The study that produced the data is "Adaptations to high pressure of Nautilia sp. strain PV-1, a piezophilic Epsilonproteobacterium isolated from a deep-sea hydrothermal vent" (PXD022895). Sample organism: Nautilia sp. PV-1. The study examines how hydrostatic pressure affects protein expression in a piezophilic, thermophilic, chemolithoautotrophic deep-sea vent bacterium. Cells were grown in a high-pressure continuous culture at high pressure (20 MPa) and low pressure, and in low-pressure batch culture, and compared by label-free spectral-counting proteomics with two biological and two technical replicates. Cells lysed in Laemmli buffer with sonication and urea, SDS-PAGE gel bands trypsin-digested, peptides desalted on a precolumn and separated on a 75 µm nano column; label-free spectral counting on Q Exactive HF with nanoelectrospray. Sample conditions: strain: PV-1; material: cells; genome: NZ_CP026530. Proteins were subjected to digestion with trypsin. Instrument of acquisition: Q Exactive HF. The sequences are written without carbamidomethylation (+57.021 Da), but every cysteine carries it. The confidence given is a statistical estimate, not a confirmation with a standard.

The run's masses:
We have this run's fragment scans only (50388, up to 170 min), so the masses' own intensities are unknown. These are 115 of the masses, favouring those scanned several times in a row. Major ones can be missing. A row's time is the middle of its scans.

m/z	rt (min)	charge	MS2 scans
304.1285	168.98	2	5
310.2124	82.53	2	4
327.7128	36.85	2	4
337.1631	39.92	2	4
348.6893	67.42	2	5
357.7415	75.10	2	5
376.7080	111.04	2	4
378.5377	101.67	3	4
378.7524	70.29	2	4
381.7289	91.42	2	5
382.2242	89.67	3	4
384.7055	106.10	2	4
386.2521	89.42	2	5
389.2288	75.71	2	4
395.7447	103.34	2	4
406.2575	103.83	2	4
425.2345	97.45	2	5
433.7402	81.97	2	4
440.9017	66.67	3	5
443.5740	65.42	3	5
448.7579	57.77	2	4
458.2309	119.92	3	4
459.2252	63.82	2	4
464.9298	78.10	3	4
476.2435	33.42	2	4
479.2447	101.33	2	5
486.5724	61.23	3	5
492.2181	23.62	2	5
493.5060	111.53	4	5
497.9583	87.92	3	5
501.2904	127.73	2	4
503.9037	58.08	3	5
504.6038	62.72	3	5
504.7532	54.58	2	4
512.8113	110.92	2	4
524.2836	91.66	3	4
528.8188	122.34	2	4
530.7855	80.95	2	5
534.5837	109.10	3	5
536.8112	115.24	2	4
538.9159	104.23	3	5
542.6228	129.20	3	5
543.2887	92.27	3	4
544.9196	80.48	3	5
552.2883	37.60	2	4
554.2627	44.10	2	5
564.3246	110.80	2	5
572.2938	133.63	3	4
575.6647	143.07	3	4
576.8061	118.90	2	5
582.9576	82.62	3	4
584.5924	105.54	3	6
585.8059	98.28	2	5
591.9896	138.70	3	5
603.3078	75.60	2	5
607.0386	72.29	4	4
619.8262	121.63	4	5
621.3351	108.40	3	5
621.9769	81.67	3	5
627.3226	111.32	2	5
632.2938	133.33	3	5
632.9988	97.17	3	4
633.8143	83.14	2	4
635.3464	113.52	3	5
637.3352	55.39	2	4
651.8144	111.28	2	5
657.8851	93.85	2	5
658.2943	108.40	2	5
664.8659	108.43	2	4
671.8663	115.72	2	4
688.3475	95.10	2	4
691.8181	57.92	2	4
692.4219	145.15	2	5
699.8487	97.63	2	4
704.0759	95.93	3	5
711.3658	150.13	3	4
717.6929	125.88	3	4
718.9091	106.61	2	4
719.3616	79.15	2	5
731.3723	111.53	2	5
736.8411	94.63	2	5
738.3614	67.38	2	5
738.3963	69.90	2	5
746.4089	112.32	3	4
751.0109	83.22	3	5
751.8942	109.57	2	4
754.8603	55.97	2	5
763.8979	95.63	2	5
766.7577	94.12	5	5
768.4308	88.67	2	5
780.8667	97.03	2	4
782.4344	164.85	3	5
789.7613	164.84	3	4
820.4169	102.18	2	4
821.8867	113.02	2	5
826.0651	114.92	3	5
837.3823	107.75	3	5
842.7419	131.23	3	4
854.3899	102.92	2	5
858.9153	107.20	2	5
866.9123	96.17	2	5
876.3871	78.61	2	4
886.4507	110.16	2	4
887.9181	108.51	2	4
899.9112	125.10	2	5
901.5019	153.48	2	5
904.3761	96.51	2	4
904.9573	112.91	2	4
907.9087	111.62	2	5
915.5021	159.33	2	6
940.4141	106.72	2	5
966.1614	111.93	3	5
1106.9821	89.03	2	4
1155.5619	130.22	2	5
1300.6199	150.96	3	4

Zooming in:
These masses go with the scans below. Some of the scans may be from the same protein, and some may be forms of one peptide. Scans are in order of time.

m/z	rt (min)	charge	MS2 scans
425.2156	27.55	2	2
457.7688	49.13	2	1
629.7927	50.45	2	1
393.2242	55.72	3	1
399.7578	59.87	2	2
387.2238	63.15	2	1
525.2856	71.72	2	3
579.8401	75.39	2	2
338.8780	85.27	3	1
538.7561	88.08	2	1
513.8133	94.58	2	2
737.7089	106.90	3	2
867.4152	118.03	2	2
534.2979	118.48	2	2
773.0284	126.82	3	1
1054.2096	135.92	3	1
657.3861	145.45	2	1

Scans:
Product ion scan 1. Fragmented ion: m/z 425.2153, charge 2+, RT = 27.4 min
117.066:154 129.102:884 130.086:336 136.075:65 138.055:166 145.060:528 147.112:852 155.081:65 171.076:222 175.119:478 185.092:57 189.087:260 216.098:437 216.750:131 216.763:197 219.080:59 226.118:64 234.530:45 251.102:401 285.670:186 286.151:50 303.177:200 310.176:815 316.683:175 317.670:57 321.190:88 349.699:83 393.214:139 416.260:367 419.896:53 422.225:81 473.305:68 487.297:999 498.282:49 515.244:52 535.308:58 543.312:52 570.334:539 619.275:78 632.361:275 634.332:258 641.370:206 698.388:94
Candidates:
1) SGAM(+15.99)ALQR, probability 99%
Source protein: Transcription termination/antitermination protein NusA (nusA, B9L7T5, Nautilia profundicola)
Peak annotations:
* 175.12 = y1
* 303.18 = y2
* 416.26 = y3
* 487.30 = y4
* 634.33 = y5
* 317.67 = y5++
* 145.06 = b2
* 216.10 = b3
* 286.15 = y2-NH3
* 570.33 = y5-CH4SO
* 285.67 = y5-CH4SO++
* 641.37 = y6-CH4SO
* 698.39 = y7-CH4SO
* 117.07 = a2
* 393.21 = parent-CH4SO++

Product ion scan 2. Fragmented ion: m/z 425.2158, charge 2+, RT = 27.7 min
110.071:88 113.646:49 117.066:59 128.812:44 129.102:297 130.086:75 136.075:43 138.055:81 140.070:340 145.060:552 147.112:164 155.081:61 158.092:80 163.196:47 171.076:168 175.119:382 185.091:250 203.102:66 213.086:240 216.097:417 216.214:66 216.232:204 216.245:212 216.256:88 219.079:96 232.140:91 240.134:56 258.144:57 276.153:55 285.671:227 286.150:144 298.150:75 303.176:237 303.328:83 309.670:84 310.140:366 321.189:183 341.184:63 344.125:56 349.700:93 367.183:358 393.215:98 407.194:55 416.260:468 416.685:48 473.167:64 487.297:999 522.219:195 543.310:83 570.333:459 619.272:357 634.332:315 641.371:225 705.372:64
Same precursor as scan 1 and at about the same time. Recurring here: scan 1's b2, b3, y1, y2, y3, y4 and y5.
Candidates:
1) SGAM(+15.99)ALQR, probability 99%
Source protein: Transcription termination/antitermination protein NusA (nusA, B9L7T5, Nautilia profundicola)
Peak annotations:
* 175.12 = y1
* 303.18 = y2
* 416.26 = y3
* 487.30 = y4
* 634.33 = y5
* 705.37 = y6
* 145.06 = b2
* 216.10 = b3
* 158.09 = y1-NH3
* 286.15 = y2-NH3
* 570.33 = y5-CH4SO
* 641.37 = y6-CH4SO
* 117.07 = a2
* 393.22 = parent-CH4SO++

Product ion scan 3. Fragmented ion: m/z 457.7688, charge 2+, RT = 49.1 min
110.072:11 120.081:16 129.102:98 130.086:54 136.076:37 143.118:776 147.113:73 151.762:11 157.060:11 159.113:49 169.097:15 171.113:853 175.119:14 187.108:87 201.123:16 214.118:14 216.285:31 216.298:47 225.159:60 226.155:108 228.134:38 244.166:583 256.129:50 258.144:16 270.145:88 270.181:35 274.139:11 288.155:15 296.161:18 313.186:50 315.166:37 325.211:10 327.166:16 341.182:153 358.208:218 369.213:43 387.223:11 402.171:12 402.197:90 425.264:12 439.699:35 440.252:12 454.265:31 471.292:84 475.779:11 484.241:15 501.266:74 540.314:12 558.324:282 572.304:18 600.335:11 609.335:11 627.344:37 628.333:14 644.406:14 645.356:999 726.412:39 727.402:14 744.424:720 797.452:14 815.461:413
Candidates:
1) VAVSSLNPK, probability 99%
Source protein: Transcription termination/antitermination protein NusA (nusA, B9L7T5, Nautilia profundicola)
Peak annotations:
* 147.11 = y1
* 244.17 = y2
* 358.21 = y3
* 471.29 = y4
* 558.32 = y5
* 645.36 = y6
* 744.42 = y7
* 815.46 = y8
* 171.11 = b2
* 270.18 = b3
* 129.10 = y1-H2O
* 130.09 = y1-NH3
* 226.16 = y2-H2O
* 341.18 = y3-NH3
* 454.27 = y4-NH3
* 540.31 = y5-H2O
* 627.34 = y6-H2O
* 628.33 = y6-NH3
* 726.41 = y7-H2O
* 727.40 = y7-NH3
* 797.45 = y8-H2O
* 143.12 = a2
* 159.11 = internal VS-CO
* 169.10 = internal VS-H2O
* 187.11 = internal VS
* 201.12 = internal SL
* 228.13 = internal LN
* 256.13 = internal VSS-H2O
* 258.14 = internal AVS
* 270.15 = internal SSL-H2O
* 274.14 = internal VSS
* 288.16 = internal SSL
* 315.17 = internal SLN
* 387.22 = internal VSSL
* 402.20 = internal SSLN

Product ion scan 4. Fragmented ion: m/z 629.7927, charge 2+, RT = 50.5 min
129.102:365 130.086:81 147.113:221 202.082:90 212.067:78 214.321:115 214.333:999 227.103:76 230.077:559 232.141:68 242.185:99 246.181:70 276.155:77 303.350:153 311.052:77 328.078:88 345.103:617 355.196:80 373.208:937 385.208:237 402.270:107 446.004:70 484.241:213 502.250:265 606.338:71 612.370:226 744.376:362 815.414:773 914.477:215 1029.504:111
Candidates:
1) NDDVALEEPEK, probability 99%
Source protein: Transcription termination/antitermination protein NusA (nusA, B9L7T5, Nautilia profundicola)
Peak annotations:
* 147.11 = y1
* 276.16 = y2
* 373.21 = y3
* 502.25 = y4
* 744.38 = y6
* 815.41 = y7
* 914.48 = y8
* 1029.50 = y9
* 230.08 = b2
* 345.10 = b3
* 129.10 = y1-H2O
* 130.09 = y1-NH3
* 355.20 = y3-H2O
* 484.24 = y4-H2O
* 212.07 = b2-H2O
* 328.08 = b3-NH3
* 202.08 = a2
* 227.10 = internal EP

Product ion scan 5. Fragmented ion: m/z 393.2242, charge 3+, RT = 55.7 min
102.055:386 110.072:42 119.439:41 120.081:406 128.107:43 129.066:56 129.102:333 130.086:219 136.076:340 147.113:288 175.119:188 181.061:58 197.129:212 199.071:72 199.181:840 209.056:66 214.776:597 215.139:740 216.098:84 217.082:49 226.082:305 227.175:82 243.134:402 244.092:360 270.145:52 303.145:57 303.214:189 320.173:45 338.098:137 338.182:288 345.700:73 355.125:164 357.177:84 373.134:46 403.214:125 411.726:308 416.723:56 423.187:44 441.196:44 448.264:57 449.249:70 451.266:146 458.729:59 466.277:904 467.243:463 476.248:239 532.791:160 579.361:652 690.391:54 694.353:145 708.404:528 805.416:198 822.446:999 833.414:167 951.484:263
Candidates:
1) LLENEIYRK, probability 99%
Source protein: Transcription termination/antitermination protein NusA (nusA, B9L7T5, Nautilia profundicola)
Peak annotations:
* 147.11 = y1
* 303.21 = y2
* 466.28 = y3
* 579.36 = y4
* 708.40 = y5
* 822.45 = y6
* 411.73 = y6++
* 951.48 = y7
* 476.25 = y7++
* 532.79 = y8++
* 227.18 = b2
* 129.10 = y1-H2O
* 130.09 = y1-NH3
* 448.26 = y3-H2O
* 449.25 = y3-NH3
* 690.39 = y5-H2O
* 345.70 = y5-H2O++
* 805.42 = y6-NH3
* 403.21 = y6-NH3++
* 467.24 = y7-H2O++
* 199.18 = a2
* 215.14 = internal LE-CO
* 216.10 = internal EN-CO
* 226.08 = internal EN-H2O
* 243.13 = internal LE
* 244.09 = internal EN
* 320.17 = internal YR
* 355.13 = internal ENE-H2O
* 357.18 = internal LEN
* 373.13 = internal ENE
* 102.06 = immonium E
* 136.08 = immonium Y

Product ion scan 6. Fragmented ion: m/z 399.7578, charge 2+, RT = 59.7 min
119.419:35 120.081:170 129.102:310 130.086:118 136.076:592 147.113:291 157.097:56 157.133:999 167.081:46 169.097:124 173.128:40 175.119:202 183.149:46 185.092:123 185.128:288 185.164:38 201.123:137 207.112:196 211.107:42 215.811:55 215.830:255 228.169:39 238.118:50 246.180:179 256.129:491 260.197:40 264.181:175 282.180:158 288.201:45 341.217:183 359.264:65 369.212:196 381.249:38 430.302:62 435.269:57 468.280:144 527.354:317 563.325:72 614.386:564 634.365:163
Candidates:
1) ALSPAIVK, probability 99%
Source protein: Transcription termination/antitermination protein NusA (nusA, B9L7T5, Nautilia profundicola)
Peak annotations:
* 147.11 = y1
* 246.18 = y2
* 359.26 = y3
* 430.30 = y4
* 527.35 = y5
* 264.18 = y5++
* 614.39 = y6
* 185.13 = b2
* 369.21 = b4
* 129.10 = y1-H2O
* 130.09 = y1-NH3
* 228.17 = y2-H2O
* 157.13 = a2
* 341.22 = a4
* 157.10 = internal SP-CO
* 167.08 = internal SP-H2O
* 169.10 = internal PA
* 173.13 = internal LS-CO
* 185.09 = internal SP
* 201.12 = internal LS
* 238.12 = internal SPA-H2O
* 256.13 = internal SPA
* 282.18 = internal PAI
* 381.25 = internal PAIV

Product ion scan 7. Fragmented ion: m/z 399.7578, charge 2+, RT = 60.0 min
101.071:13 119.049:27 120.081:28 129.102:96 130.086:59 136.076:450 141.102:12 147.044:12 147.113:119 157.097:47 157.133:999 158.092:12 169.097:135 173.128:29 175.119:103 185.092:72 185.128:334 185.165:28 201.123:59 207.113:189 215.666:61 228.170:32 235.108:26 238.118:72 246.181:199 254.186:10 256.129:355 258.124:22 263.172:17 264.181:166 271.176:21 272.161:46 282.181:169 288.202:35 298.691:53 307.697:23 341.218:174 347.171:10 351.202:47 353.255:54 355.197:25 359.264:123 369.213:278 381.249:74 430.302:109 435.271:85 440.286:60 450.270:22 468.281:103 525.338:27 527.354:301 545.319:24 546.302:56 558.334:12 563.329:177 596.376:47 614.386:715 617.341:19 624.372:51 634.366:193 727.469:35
The same precursor as scan 6 and at about the same time. Shared peaks include scan 6's b4, y1, y2, y3, y4, y5, y5++ and y6.
Candidates:
1) ALSPAIVK, probability 99%
Source protein: Transcription termination/antitermination protein NusA (nusA, B9L7T5, Nautilia profundicola)
Peak annotations:
* 147.11 = y1
* 246.18 = y2
* 359.26 = y3
* 430.30 = y4
* 527.35 = y5
* 264.18 = y5++
* 614.39 = y6
* 307.70 = y6++
* 727.47 = y7
* 185.13 = b2
* 272.16 = b3
* 369.21 = b4
* 129.10 = y1-H2O
* 130.09 = y1-NH3
* 228.17 = y2-H2O
* 596.38 = y6-H2O
* 298.69 = y6-H2O++
* 351.20 = b4-H2O
* 157.13 = a2
* 341.22 = a4
* 141.10 = internal PA-CO
* 157.10 = internal SP-CO
* 169.10 = internal PA
* 173.13 = internal LS-CO
* 185.09 = internal SP
* 201.12 = internal LS
* 238.12 = internal SPA-H2O
* 256.13 = internal SPA
* 282.18 = internal PAI
* 381.25 = internal PAIV

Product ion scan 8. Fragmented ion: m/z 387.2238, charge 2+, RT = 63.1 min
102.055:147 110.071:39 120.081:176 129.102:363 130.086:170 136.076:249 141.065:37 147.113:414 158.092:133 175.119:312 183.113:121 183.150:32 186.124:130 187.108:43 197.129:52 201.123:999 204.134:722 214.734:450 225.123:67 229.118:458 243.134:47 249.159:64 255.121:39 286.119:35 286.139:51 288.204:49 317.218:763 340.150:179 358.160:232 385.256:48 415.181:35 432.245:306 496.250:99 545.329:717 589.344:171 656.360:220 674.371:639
Candidates:
1) VELDLGK, probability 99%
Source protein: Transcription termination/antitermination protein NusA (nusA, B9L7T5, Nautilia profundicola)
Peak annotations:
* 147.11 = y1
* 204.13 = y2
* 317.22 = y3
* 432.25 = y4
* 545.33 = y5
* 674.37 = y6
* 229.12 = b2
* 129.10 = y1-H2O
* 130.09 = y1-NH3
* 186.12 = y2-H2O
* 187.11 = y2-NH3
* 656.36 = y6-H2O
* 201.12 = a2
* 225.12 = internal EL-H2O
* 243.13 = internal EL
* 286.14 = internal DLG
* 340.15 = internal ELD-H2O
* 358.16 = internal ELD
* 102.06 = immonium E

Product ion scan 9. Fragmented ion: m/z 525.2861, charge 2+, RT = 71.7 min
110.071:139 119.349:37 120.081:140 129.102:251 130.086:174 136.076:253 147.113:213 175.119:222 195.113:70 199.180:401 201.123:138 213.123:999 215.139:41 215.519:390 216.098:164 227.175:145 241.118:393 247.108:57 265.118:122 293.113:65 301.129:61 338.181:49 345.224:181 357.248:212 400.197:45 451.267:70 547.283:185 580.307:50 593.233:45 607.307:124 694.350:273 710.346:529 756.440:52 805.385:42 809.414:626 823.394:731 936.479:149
Compared with scan 5, the neutral mass is about 128.09 Da lighter. The peaks in common include scan 5's b2. Shifted by that mass: scan 5's y2 to 175.12 (y1 here), y3 to 338.18 (y2 here), y4 to 451.27 (y3 here), y5 to 580.31 (y4 here), y6 to 694.35 (y5 here).
Candidates:
1) LLENEIYR, probability 99%
Source protein: Transcription termination/antitermination protein NusA (nusA, B9L7T5, Nautilia profundicola)
Peak annotations:
* 175.12 = y1
* 338.18 = y2
* 451.27 = y3
* 580.31 = y4
* 694.35 = y5
* 823.39 = y6
* 936.48 = y7
* 227.18 = b2
* 805.39 = y6-H2O
* 199.18 = a2
* 136.08 = immonium Y

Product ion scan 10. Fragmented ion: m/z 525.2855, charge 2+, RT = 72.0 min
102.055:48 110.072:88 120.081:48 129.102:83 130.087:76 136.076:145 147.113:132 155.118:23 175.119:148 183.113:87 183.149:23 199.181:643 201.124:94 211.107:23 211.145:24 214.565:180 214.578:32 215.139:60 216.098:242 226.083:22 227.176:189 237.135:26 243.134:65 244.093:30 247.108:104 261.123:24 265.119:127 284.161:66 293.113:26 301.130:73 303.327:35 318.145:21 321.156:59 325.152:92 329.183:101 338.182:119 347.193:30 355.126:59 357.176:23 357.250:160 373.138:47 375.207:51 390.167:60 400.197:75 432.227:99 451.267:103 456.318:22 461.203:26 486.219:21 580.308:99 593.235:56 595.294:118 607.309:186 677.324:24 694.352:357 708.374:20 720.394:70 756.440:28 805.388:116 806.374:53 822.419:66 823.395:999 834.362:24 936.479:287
Same precursor as scan 9 and at about the same time. The peaks in common include scan 9's b2, y1, y2, y3, y4, y5, y6 and y7.
Candidates:
1) LLENEIYR, probability 99%
Source protein: Transcription termination/antitermination protein NusA (nusA, B9L7T5, Nautilia profundicola)
Peak annotations:
* 175.12 = y1
* 338.18 = y2
* 451.27 = y3
* 580.31 = y4
* 694.35 = y5
* 823.40 = y6
* 936.48 = y7
* 227.18 = b2
* 321.16 = y2-NH3
* 677.32 = y5-NH3
* 805.39 = y6-H2O
* 806.37 = y6-NH3
* 199.18 = a2
* 215.14 = internal LE-CO
* 216.10 = internal EN-CO
* 226.08 = internal EN-H2O
* 243.13 = internal LE
* 244.09 = internal EN
* 355.13 = internal ENE-H2O
* 357.18 = internal LEN
* 373.14 = internal ENE
* 486.22 = internal LENE
* 102.06 = immonium E
* 136.08 = immonium Y
Likely also present: EVNLYGPMK/2 at m/z 525.77, with y1 147.11, y3 375.21, y4 432.23, y5 595.29, y6 708.37, y7 822.42

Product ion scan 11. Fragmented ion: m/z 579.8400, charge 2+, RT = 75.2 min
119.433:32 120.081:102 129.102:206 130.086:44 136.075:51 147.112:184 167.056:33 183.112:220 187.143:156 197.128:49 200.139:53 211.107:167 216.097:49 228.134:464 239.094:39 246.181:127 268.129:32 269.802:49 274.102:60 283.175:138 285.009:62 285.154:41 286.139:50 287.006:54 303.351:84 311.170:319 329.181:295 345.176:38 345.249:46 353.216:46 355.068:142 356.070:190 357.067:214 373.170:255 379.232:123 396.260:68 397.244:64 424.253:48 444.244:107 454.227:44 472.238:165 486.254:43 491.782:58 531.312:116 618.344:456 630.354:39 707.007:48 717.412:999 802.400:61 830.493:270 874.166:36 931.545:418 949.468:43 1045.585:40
Candidates:
1) LNTIVSGEVVK, probability 99%
Source protein: Transcription termination/antitermination protein NusA (nusA, B9L7T5, Nautilia profundicola)
Peak annotations:
* 147.11 = y1
* 246.18 = y2
* 345.25 = y3
* 531.31 = y5
* 618.34 = y6
* 717.41 = y7
* 830.49 = y8
* 931.55 = y9
* 1045.59 = y10
* 228.13 = b2
* 329.18 = b3
* 129.10 = y1-H2O
* 130.09 = y1-NH3
* 211.11 = b2-NH3
* 311.17 = b3-H2O
* 424.25 = b4-H2O
* 200.14 = a2
* 216.10 = internal NT
* 268.13 = internal GEV-H2O
* 274.10 = internal SGE
* 286.14 = internal GEV
* 373.17 = internal VSGE

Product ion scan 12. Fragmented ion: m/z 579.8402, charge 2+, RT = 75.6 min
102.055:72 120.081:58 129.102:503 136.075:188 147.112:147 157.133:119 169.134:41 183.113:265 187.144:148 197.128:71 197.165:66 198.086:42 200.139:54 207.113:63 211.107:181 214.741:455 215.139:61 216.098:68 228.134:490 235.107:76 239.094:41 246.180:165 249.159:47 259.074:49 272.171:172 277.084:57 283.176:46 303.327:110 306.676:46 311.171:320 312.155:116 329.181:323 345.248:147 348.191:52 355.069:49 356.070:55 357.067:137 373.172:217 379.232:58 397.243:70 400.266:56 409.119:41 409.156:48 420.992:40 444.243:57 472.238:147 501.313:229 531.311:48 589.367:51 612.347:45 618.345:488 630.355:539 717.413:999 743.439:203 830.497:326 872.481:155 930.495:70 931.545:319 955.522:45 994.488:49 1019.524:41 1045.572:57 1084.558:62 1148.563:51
The same precursor as scan 11 and at about the same time. Recurring here: scan 11's y1, y2, y3, y5, y6, y7, y8 and y9.
Candidates:
1) LNTIVSGEVVK, probability 99%
Source protein: Transcription termination/antitermination protein NusA (nusA, B9L7T5, Nautilia profundicola)
Peak annotations:
* 147.11 = y1
* 246.18 = y2
* 345.25 = y3
* 531.31 = y5
* 618.35 = y6
* 717.41 = y7
* 830.50 = y8
* 931.55 = y9
* 228.13 = b2
* 329.18 = b3
* 129.10 = y1-H2O
* 211.11 = b2-NH3
* 311.17 = b3-H2O
* 312.16 = b3-NH3
* 200.14 = a2
* 187.14 = internal TI-CO
* 197.13 = internal TI-H2O
* 198.09 = internal NT-H2O
* 215.14 = internal TI
* 216.10 = internal NT
* 373.17 = internal VSGE
* 102.06 = immonium E

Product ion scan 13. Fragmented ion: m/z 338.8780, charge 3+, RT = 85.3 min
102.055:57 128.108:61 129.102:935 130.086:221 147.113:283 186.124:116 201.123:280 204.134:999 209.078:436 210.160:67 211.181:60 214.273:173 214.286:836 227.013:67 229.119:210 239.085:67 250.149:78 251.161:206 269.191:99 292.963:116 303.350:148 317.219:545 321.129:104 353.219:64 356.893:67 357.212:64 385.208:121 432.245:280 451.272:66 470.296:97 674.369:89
Compared with scan 8, this peptide measures about 241.18 Da heavier. The peaks in common include scan 8's y1, y2, y3, y4 and y6. Shifted by that mass: scan 8's b2 to 470.30 (b4 here).
Candidates:
1) LKVELDLGK, probability 99%
Source protein: Transcription termination/antitermination protein NusA (nusA, B9L7T5, Nautilia profundicola)
Peak annotations:
* 147.11 = y1
* 204.13 = y2
* 317.22 = y3
* 432.25 = y4
* 674.37 = y6
* 451.27 = y8++
* 470.30 = b4
* 129.10 = y1-H2O
* 130.09 = y1-NH3
* 186.12 = y2-H2O
* 357.21 = internal KVE
* 102.06 = immonium E

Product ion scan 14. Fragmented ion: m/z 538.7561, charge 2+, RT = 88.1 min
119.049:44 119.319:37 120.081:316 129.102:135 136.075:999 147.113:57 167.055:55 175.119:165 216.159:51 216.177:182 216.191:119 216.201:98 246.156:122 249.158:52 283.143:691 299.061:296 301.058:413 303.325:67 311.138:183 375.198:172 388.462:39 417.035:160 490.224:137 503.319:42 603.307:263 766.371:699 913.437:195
Candidates:
1) YFYLDEAR, probability 99%
Source protein: Transcription termination/antitermination protein NusA (nusA, B9L7T5, Nautilia profundicola)
Peak annotations:
* 175.12 = y1
* 246.16 = y2
* 375.20 = y3
* 490.22 = y4
* 603.31 = y5
* 766.37 = y6
* 913.44 = y7
* 311.14 = b2
* 283.14 = a2
* 120.08 = immonium F
* 136.08 = immonium Y

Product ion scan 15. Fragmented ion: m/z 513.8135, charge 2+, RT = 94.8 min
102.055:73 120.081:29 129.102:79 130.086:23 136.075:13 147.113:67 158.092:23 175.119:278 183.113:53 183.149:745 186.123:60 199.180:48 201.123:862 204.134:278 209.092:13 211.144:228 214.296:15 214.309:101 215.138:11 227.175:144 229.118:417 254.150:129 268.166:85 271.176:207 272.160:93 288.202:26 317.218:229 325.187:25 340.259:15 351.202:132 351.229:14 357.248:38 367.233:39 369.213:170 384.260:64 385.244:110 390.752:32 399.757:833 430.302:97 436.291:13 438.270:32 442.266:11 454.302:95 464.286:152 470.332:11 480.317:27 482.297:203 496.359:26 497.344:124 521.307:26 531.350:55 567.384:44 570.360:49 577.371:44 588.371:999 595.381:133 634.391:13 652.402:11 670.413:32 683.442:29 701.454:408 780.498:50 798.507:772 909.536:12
Candidates:
1) VEPIGTIIGK, probability 99%
Source protein: Transcription termination/antitermination protein NusA (nusA, B9L7T5, Nautilia profundicola)
Peak annotations:
* 147.11 = y1
* 204.13 = y2
* 317.22 = y3
* 430.30 = y4
* 531.35 = y5
* 588.37 = y6
* 701.45 = y7
* 351.23 = y7++
* 798.51 = y8
* 399.76 = y8++
* 229.12 = b2
* 129.10 = y1-H2O
* 130.09 = y1-NH3
* 186.12 = y2-H2O
* 570.36 = y6-H2O
* 683.44 = y7-H2O
* 780.50 = y8-H2O
* 390.75 = y8-H2O++
* 909.54 = y9-H2O
* 201.12 = a2
* 183.15 = internal PI-CO
* 199.18 = internal II-CO
* 211.14 = internal PI
* 215.14 = internal TI
* 227.18 = internal II
* 254.15 = internal IGT-H2O
* 268.17 = internal PIG
* 272.16 = internal IGT
* 369.21 = internal PIGT
* 385.24 = internal IGTI
* 482.30 = internal PIGTI
* 595.38 = internal PIGTII
* 102.06 = immonium E

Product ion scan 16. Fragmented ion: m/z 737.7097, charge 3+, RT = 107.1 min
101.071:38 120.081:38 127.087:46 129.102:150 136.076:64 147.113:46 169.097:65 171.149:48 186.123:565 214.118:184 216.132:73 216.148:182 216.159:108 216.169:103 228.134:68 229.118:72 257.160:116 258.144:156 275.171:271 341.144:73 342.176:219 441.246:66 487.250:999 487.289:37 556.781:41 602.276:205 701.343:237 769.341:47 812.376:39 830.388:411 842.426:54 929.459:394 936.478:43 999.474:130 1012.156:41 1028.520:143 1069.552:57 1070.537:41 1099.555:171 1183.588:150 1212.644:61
Candidates:
1) NVQVDEDKALAVVEVDPDQK, probability 99%
Source protein: Transcription termination/antitermination protein NusA (nusA, B9L7T5, Nautilia profundicola)
Peak annotations:
* 147.11 = y1
* 275.17 = y2
* 487.25 = y4
* 602.28 = y5
* 701.34 = y6
* 830.39 = y7
* 929.46 = y8
* 1028.52 = y9
* 1099.56 = y10
* 1212.64 = y11
* 214.12 = b2
* 342.18 = b3
* 441.25 = b4
* 999.47 = b9
* 556.78 = b10++
* 1183.59 = b11
* 129.10 = y1-H2O
* 257.16 = y2-H2O
* 258.14 = y2-NH3
* 812.38 = y7-H2O
* 186.12 = a2
* 228.13 = internal VQ
* 229.12 = internal VE
* 341.14 = internal PDQ
* 101.07 = immonium Q

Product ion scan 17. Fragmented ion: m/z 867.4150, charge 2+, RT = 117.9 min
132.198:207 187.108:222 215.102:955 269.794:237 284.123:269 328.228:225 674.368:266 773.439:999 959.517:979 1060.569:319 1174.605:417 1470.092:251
Candidates:
1) VDSEENTWVELEGVK, probability 90%
Source protein: Transcription termination/antitermination protein NusA (nusA, B9L7T5, Nautilia profundicola)
Peak annotations:
* 674.37 = y6
* 773.44 = y7
* 959.52 = y8
* 1060.57 = y9
* 1174.61 = y10
* 215.10 = b2
* 284.12 = b3-H2O
* 187.11 = a2

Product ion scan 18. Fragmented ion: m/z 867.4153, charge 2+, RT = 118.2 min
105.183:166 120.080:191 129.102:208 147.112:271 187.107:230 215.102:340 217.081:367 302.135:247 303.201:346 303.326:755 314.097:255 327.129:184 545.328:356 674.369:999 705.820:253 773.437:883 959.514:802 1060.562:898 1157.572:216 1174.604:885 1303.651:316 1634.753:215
The same precursor as scan 17 and at about the same time. Recurring here: that scan's b2, y6, y7, y8, y9 and y10.
Candidates:
1) VDSEENTWVELEGVK, probability 99%
Source protein: Transcription termination/antitermination protein NusA (nusA, B9L7T5, Nautilia profundicola)
Peak annotations:
* 147.11 = y1
* 303.20 = y3
* 545.33 = y5
* 674.37 = y6
* 773.44 = y7
* 959.51 = y8
* 1060.56 = y9
* 1174.60 = y10
* 1303.65 = y11
* 1634.75 = y14
* 215.10 = b2
* 302.14 = b3
* 129.10 = y1-H2O
* 1157.57 = y10-NH3
* 187.11 = a2
* 217.08 = internal SE

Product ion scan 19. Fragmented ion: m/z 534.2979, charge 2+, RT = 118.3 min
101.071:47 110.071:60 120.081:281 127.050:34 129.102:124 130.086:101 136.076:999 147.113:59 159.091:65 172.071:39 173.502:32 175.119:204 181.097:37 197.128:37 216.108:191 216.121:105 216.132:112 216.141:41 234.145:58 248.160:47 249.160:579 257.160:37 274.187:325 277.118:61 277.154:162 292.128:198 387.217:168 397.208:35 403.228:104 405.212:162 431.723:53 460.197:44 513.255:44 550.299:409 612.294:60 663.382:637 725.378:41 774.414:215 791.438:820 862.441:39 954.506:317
Candidates:
1) IYQIFEVR, probability 99%
Source protein: Transcription termination/antitermination protein NusA (nusA, B9L7T5, Nautilia profundicola)
Peak annotations:
* 175.12 = y1
* 274.19 = y2
* 403.23 = y3
* 550.30 = y4
* 663.38 = y5
* 791.44 = y6
* 954.51 = y7
* 277.15 = b2
* 405.21 = b3
* 257.16 = y2-NH3
* 774.41 = y6-NH3
* 387.22 = y6-H2O++
* 249.16 = a2
* 277.12 = internal FE
* 292.13 = internal YQ
* 101.07 = immonium Q
* 120.08 = immonium F
* 136.08 = immonium Y

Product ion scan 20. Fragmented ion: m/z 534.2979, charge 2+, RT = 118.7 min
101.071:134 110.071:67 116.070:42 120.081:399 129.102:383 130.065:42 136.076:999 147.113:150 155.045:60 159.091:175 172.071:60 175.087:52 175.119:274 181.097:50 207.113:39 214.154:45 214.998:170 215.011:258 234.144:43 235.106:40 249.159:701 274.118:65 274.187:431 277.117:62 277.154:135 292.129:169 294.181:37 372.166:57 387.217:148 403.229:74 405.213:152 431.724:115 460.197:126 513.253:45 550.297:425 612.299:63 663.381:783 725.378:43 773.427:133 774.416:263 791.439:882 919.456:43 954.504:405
The same precursor as scan 19 and at about the same time. The peaks in common include that scan's b3, y1, y2, y3, y4, y5, y6 and y7.
Candidates:
1) IYQIFEVR, probability 99%
Source protein: Transcription termination/antitermination protein NusA (nusA, B9L7T5, Nautilia profundicola)
Peak annotations:
* 175.12 = y1
* 274.19 = y2
* 403.23 = y3
* 550.30 = y4
* 663.38 = y5
* 791.44 = y6
* 954.50 = y7
* 277.15 = b2
* 405.21 = b3
* 773.43 = y6-H2O
* 774.42 = y6-NH3
* 387.22 = y6-H2O++
* 249.16 = a2
* 277.12 = internal FE
* 292.13 = internal YQ
* 101.07 = immonium Q
* 120.08 = immonium F
* 136.08 = immonium Y

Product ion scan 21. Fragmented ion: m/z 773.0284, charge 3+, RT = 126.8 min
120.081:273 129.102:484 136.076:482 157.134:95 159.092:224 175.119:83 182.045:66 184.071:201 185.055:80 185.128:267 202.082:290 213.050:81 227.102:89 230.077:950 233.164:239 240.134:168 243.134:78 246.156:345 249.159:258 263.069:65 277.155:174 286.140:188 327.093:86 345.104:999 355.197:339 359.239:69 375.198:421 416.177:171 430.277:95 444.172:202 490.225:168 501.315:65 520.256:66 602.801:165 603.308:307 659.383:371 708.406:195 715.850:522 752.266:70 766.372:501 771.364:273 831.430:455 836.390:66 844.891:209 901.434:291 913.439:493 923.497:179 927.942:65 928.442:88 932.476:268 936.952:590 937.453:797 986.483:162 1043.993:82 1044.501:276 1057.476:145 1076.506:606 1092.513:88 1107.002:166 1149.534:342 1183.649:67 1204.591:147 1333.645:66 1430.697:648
Candidates:
1) NDDVALEEPEKYFYLDEAR isolated at M+1, probability 99%
Source protein: Transcription termination/antitermination protein NusA (nusA, B9L7T5, Nautilia profundicola)
Peak annotations:
* 175.12 = y1
* 246.16 = y2
* 375.20 = y3
* 490.23 = y4
* 603.31 = y5
* 766.37 = y6
* 913.44 = y7
* 1076.51 = y8
* 1204.59 = y9
* 602.80 = y9++
* 1333.65 = y10
* 1430.70 = y11
* 715.85 = y11++
* 844.89 = y13++
* 901.43 = y14++
* 936.95 = y15++
* 986.48 = y16++
* 1043.99 = y17++
* 230.08 = b2
* 345.10 = b3
* 444.17 = b4
* 771.36 = y12-H2O++
* 927.94 = y15-H2O++
* 928.44 = y15-NH3++
* 1092.51 = y18-H2O++
* 213.05 = b2-NH3
* 327.09 = b3-H2O
* 202.08 = a2
* 416.18 = a4
* 157.13 = internal AL-CO
* 185.13 = internal AL
* 227.10 = internal EP
* 243.13 = internal LE
* 249.16 = internal YL-CO
* 277.16 = internal YL
* 286.14 = internal DVA
* 355.20 = internal PEK
* 120.08 = immonium F
* 136.08 = immonium Y
* 937.45 = y15++ isotope
* 1044.50 = y17++ isotope

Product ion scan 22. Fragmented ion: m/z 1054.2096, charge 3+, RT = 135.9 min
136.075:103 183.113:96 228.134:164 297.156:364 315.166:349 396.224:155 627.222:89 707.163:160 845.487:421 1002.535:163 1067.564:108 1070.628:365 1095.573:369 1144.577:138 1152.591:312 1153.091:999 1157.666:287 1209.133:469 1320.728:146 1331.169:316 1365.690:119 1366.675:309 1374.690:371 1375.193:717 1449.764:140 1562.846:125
Candidates:
1) INSVSNELNGENIDVIEYSPKPEIFIAR, probability 90%
Source protein: Transcription termination/antitermination protein NusA (nusA, B9L7T5, Nautilia profundicola)
Peak annotations:
* 845.49 = y7
* 1070.63 = y9
* 1157.67 = y10
* 1320.73 = y11
* 1449.76 = y12
* 1562.85 = y13
* 1002.54 = y17++
* 1095.57 = y19++
* 1152.59 = y20++
* 1209.13 = y21++
* 228.13 = b2
* 315.17 = b3
* 1365.69 = y24-NH3++
* 297.16 = b3-H2O
* 396.22 = b4-H2O
* 1366.68 = b13-H2O
* 136.08 = immonium Y

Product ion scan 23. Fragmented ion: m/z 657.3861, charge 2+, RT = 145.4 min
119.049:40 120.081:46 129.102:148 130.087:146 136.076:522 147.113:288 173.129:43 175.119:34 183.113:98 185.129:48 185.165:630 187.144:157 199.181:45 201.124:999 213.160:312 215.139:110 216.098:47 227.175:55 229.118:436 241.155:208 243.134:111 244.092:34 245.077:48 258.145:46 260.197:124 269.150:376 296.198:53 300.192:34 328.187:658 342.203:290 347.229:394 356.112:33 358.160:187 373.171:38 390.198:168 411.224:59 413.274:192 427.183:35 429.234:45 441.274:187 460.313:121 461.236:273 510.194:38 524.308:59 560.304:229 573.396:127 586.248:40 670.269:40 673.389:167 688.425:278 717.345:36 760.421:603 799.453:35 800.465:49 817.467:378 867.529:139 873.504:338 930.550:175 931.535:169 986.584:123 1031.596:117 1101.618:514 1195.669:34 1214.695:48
Candidates:
1) VLDLLSLVANEK, probability 99%
Source protein: Transcription termination/antitermination protein NusA (nusA, B9L7T5, Nautilia profundicola)
Peak annotations:
* 147.11 = y1
* 390.20 = y3
* 461.24 = y4
* 560.30 = y5
* 673.39 = y6
* 760.42 = y7
* 873.50 = y8
* 986.58 = y9
* 1101.62 = y10
* 1214.70 = y11
* 213.16 = b2
* 328.19 = b3
* 441.27 = b4
* 129.10 = y1-H2O
* 130.09 = y1-NH3
* 258.15 = y2-H2O
* 373.17 = y3-NH3
* 185.17 = a2
* 300.19 = a3
* 413.27 = a4
* 173.13 = internal LS-CO
* 183.11 = internal LS-H2O
* 199.18 = internal LL-CO
* 201.12 = internal LS
* 216.10 = internal NE-CO
* 227.18 = internal LL
* 229.12 = internal LD
* 244.09 = internal NE
* 342.20 = internal LDL
* 429.23 = internal DLLS

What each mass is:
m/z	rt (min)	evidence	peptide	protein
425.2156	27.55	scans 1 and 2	SGAM(+15.99)ALQR	nusA
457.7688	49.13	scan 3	VAVSSLNPK	nusA
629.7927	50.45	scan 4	NDDVALEEPEK	nusA
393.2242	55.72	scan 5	LLENEIYRK	nusA
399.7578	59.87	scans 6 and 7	ALSPAIVK	nusA
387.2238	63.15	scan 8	VELDLGK	nusA
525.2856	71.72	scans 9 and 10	LLENEIYR	nusA
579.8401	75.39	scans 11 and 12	LNTIVSGEVVK	nusA
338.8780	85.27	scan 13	LKVELDLGK	nusA
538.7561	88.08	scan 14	YFYLDEAR	nusA
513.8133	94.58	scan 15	VEPIGTIIGK	nusA
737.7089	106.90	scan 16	NVQVDEDKALAVVEVDPDQK	nusA
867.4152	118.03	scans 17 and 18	VDSEENTWVELEGVK	nusA
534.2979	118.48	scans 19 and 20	IYQIFEVR	nusA
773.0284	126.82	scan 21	NDDVALEEPEKYFYLDEAR isolated at M+1	nusA
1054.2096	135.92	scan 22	INSVSNELNGENIDVIEYSPKPEIFIAR	nusA
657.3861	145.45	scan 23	VLDLLSLVANEK	nusA

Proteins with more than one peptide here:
- Scans 1, 2, 3, 4, 5, 6, 7, 8, 9, 10, 11, 12, 13, 14, 15, 16, 17, 18, 19, 20, 21, 22 and 23: 17 peptides of Transcription termination/antitermination protein NusA (nusA, B9L7T5, Nautilia profundicola). These scans cover residues 4-15, 54-80, 92-100, 104-111, 120-128, 133-158, 236-254 and 259-314 of its 357 residues.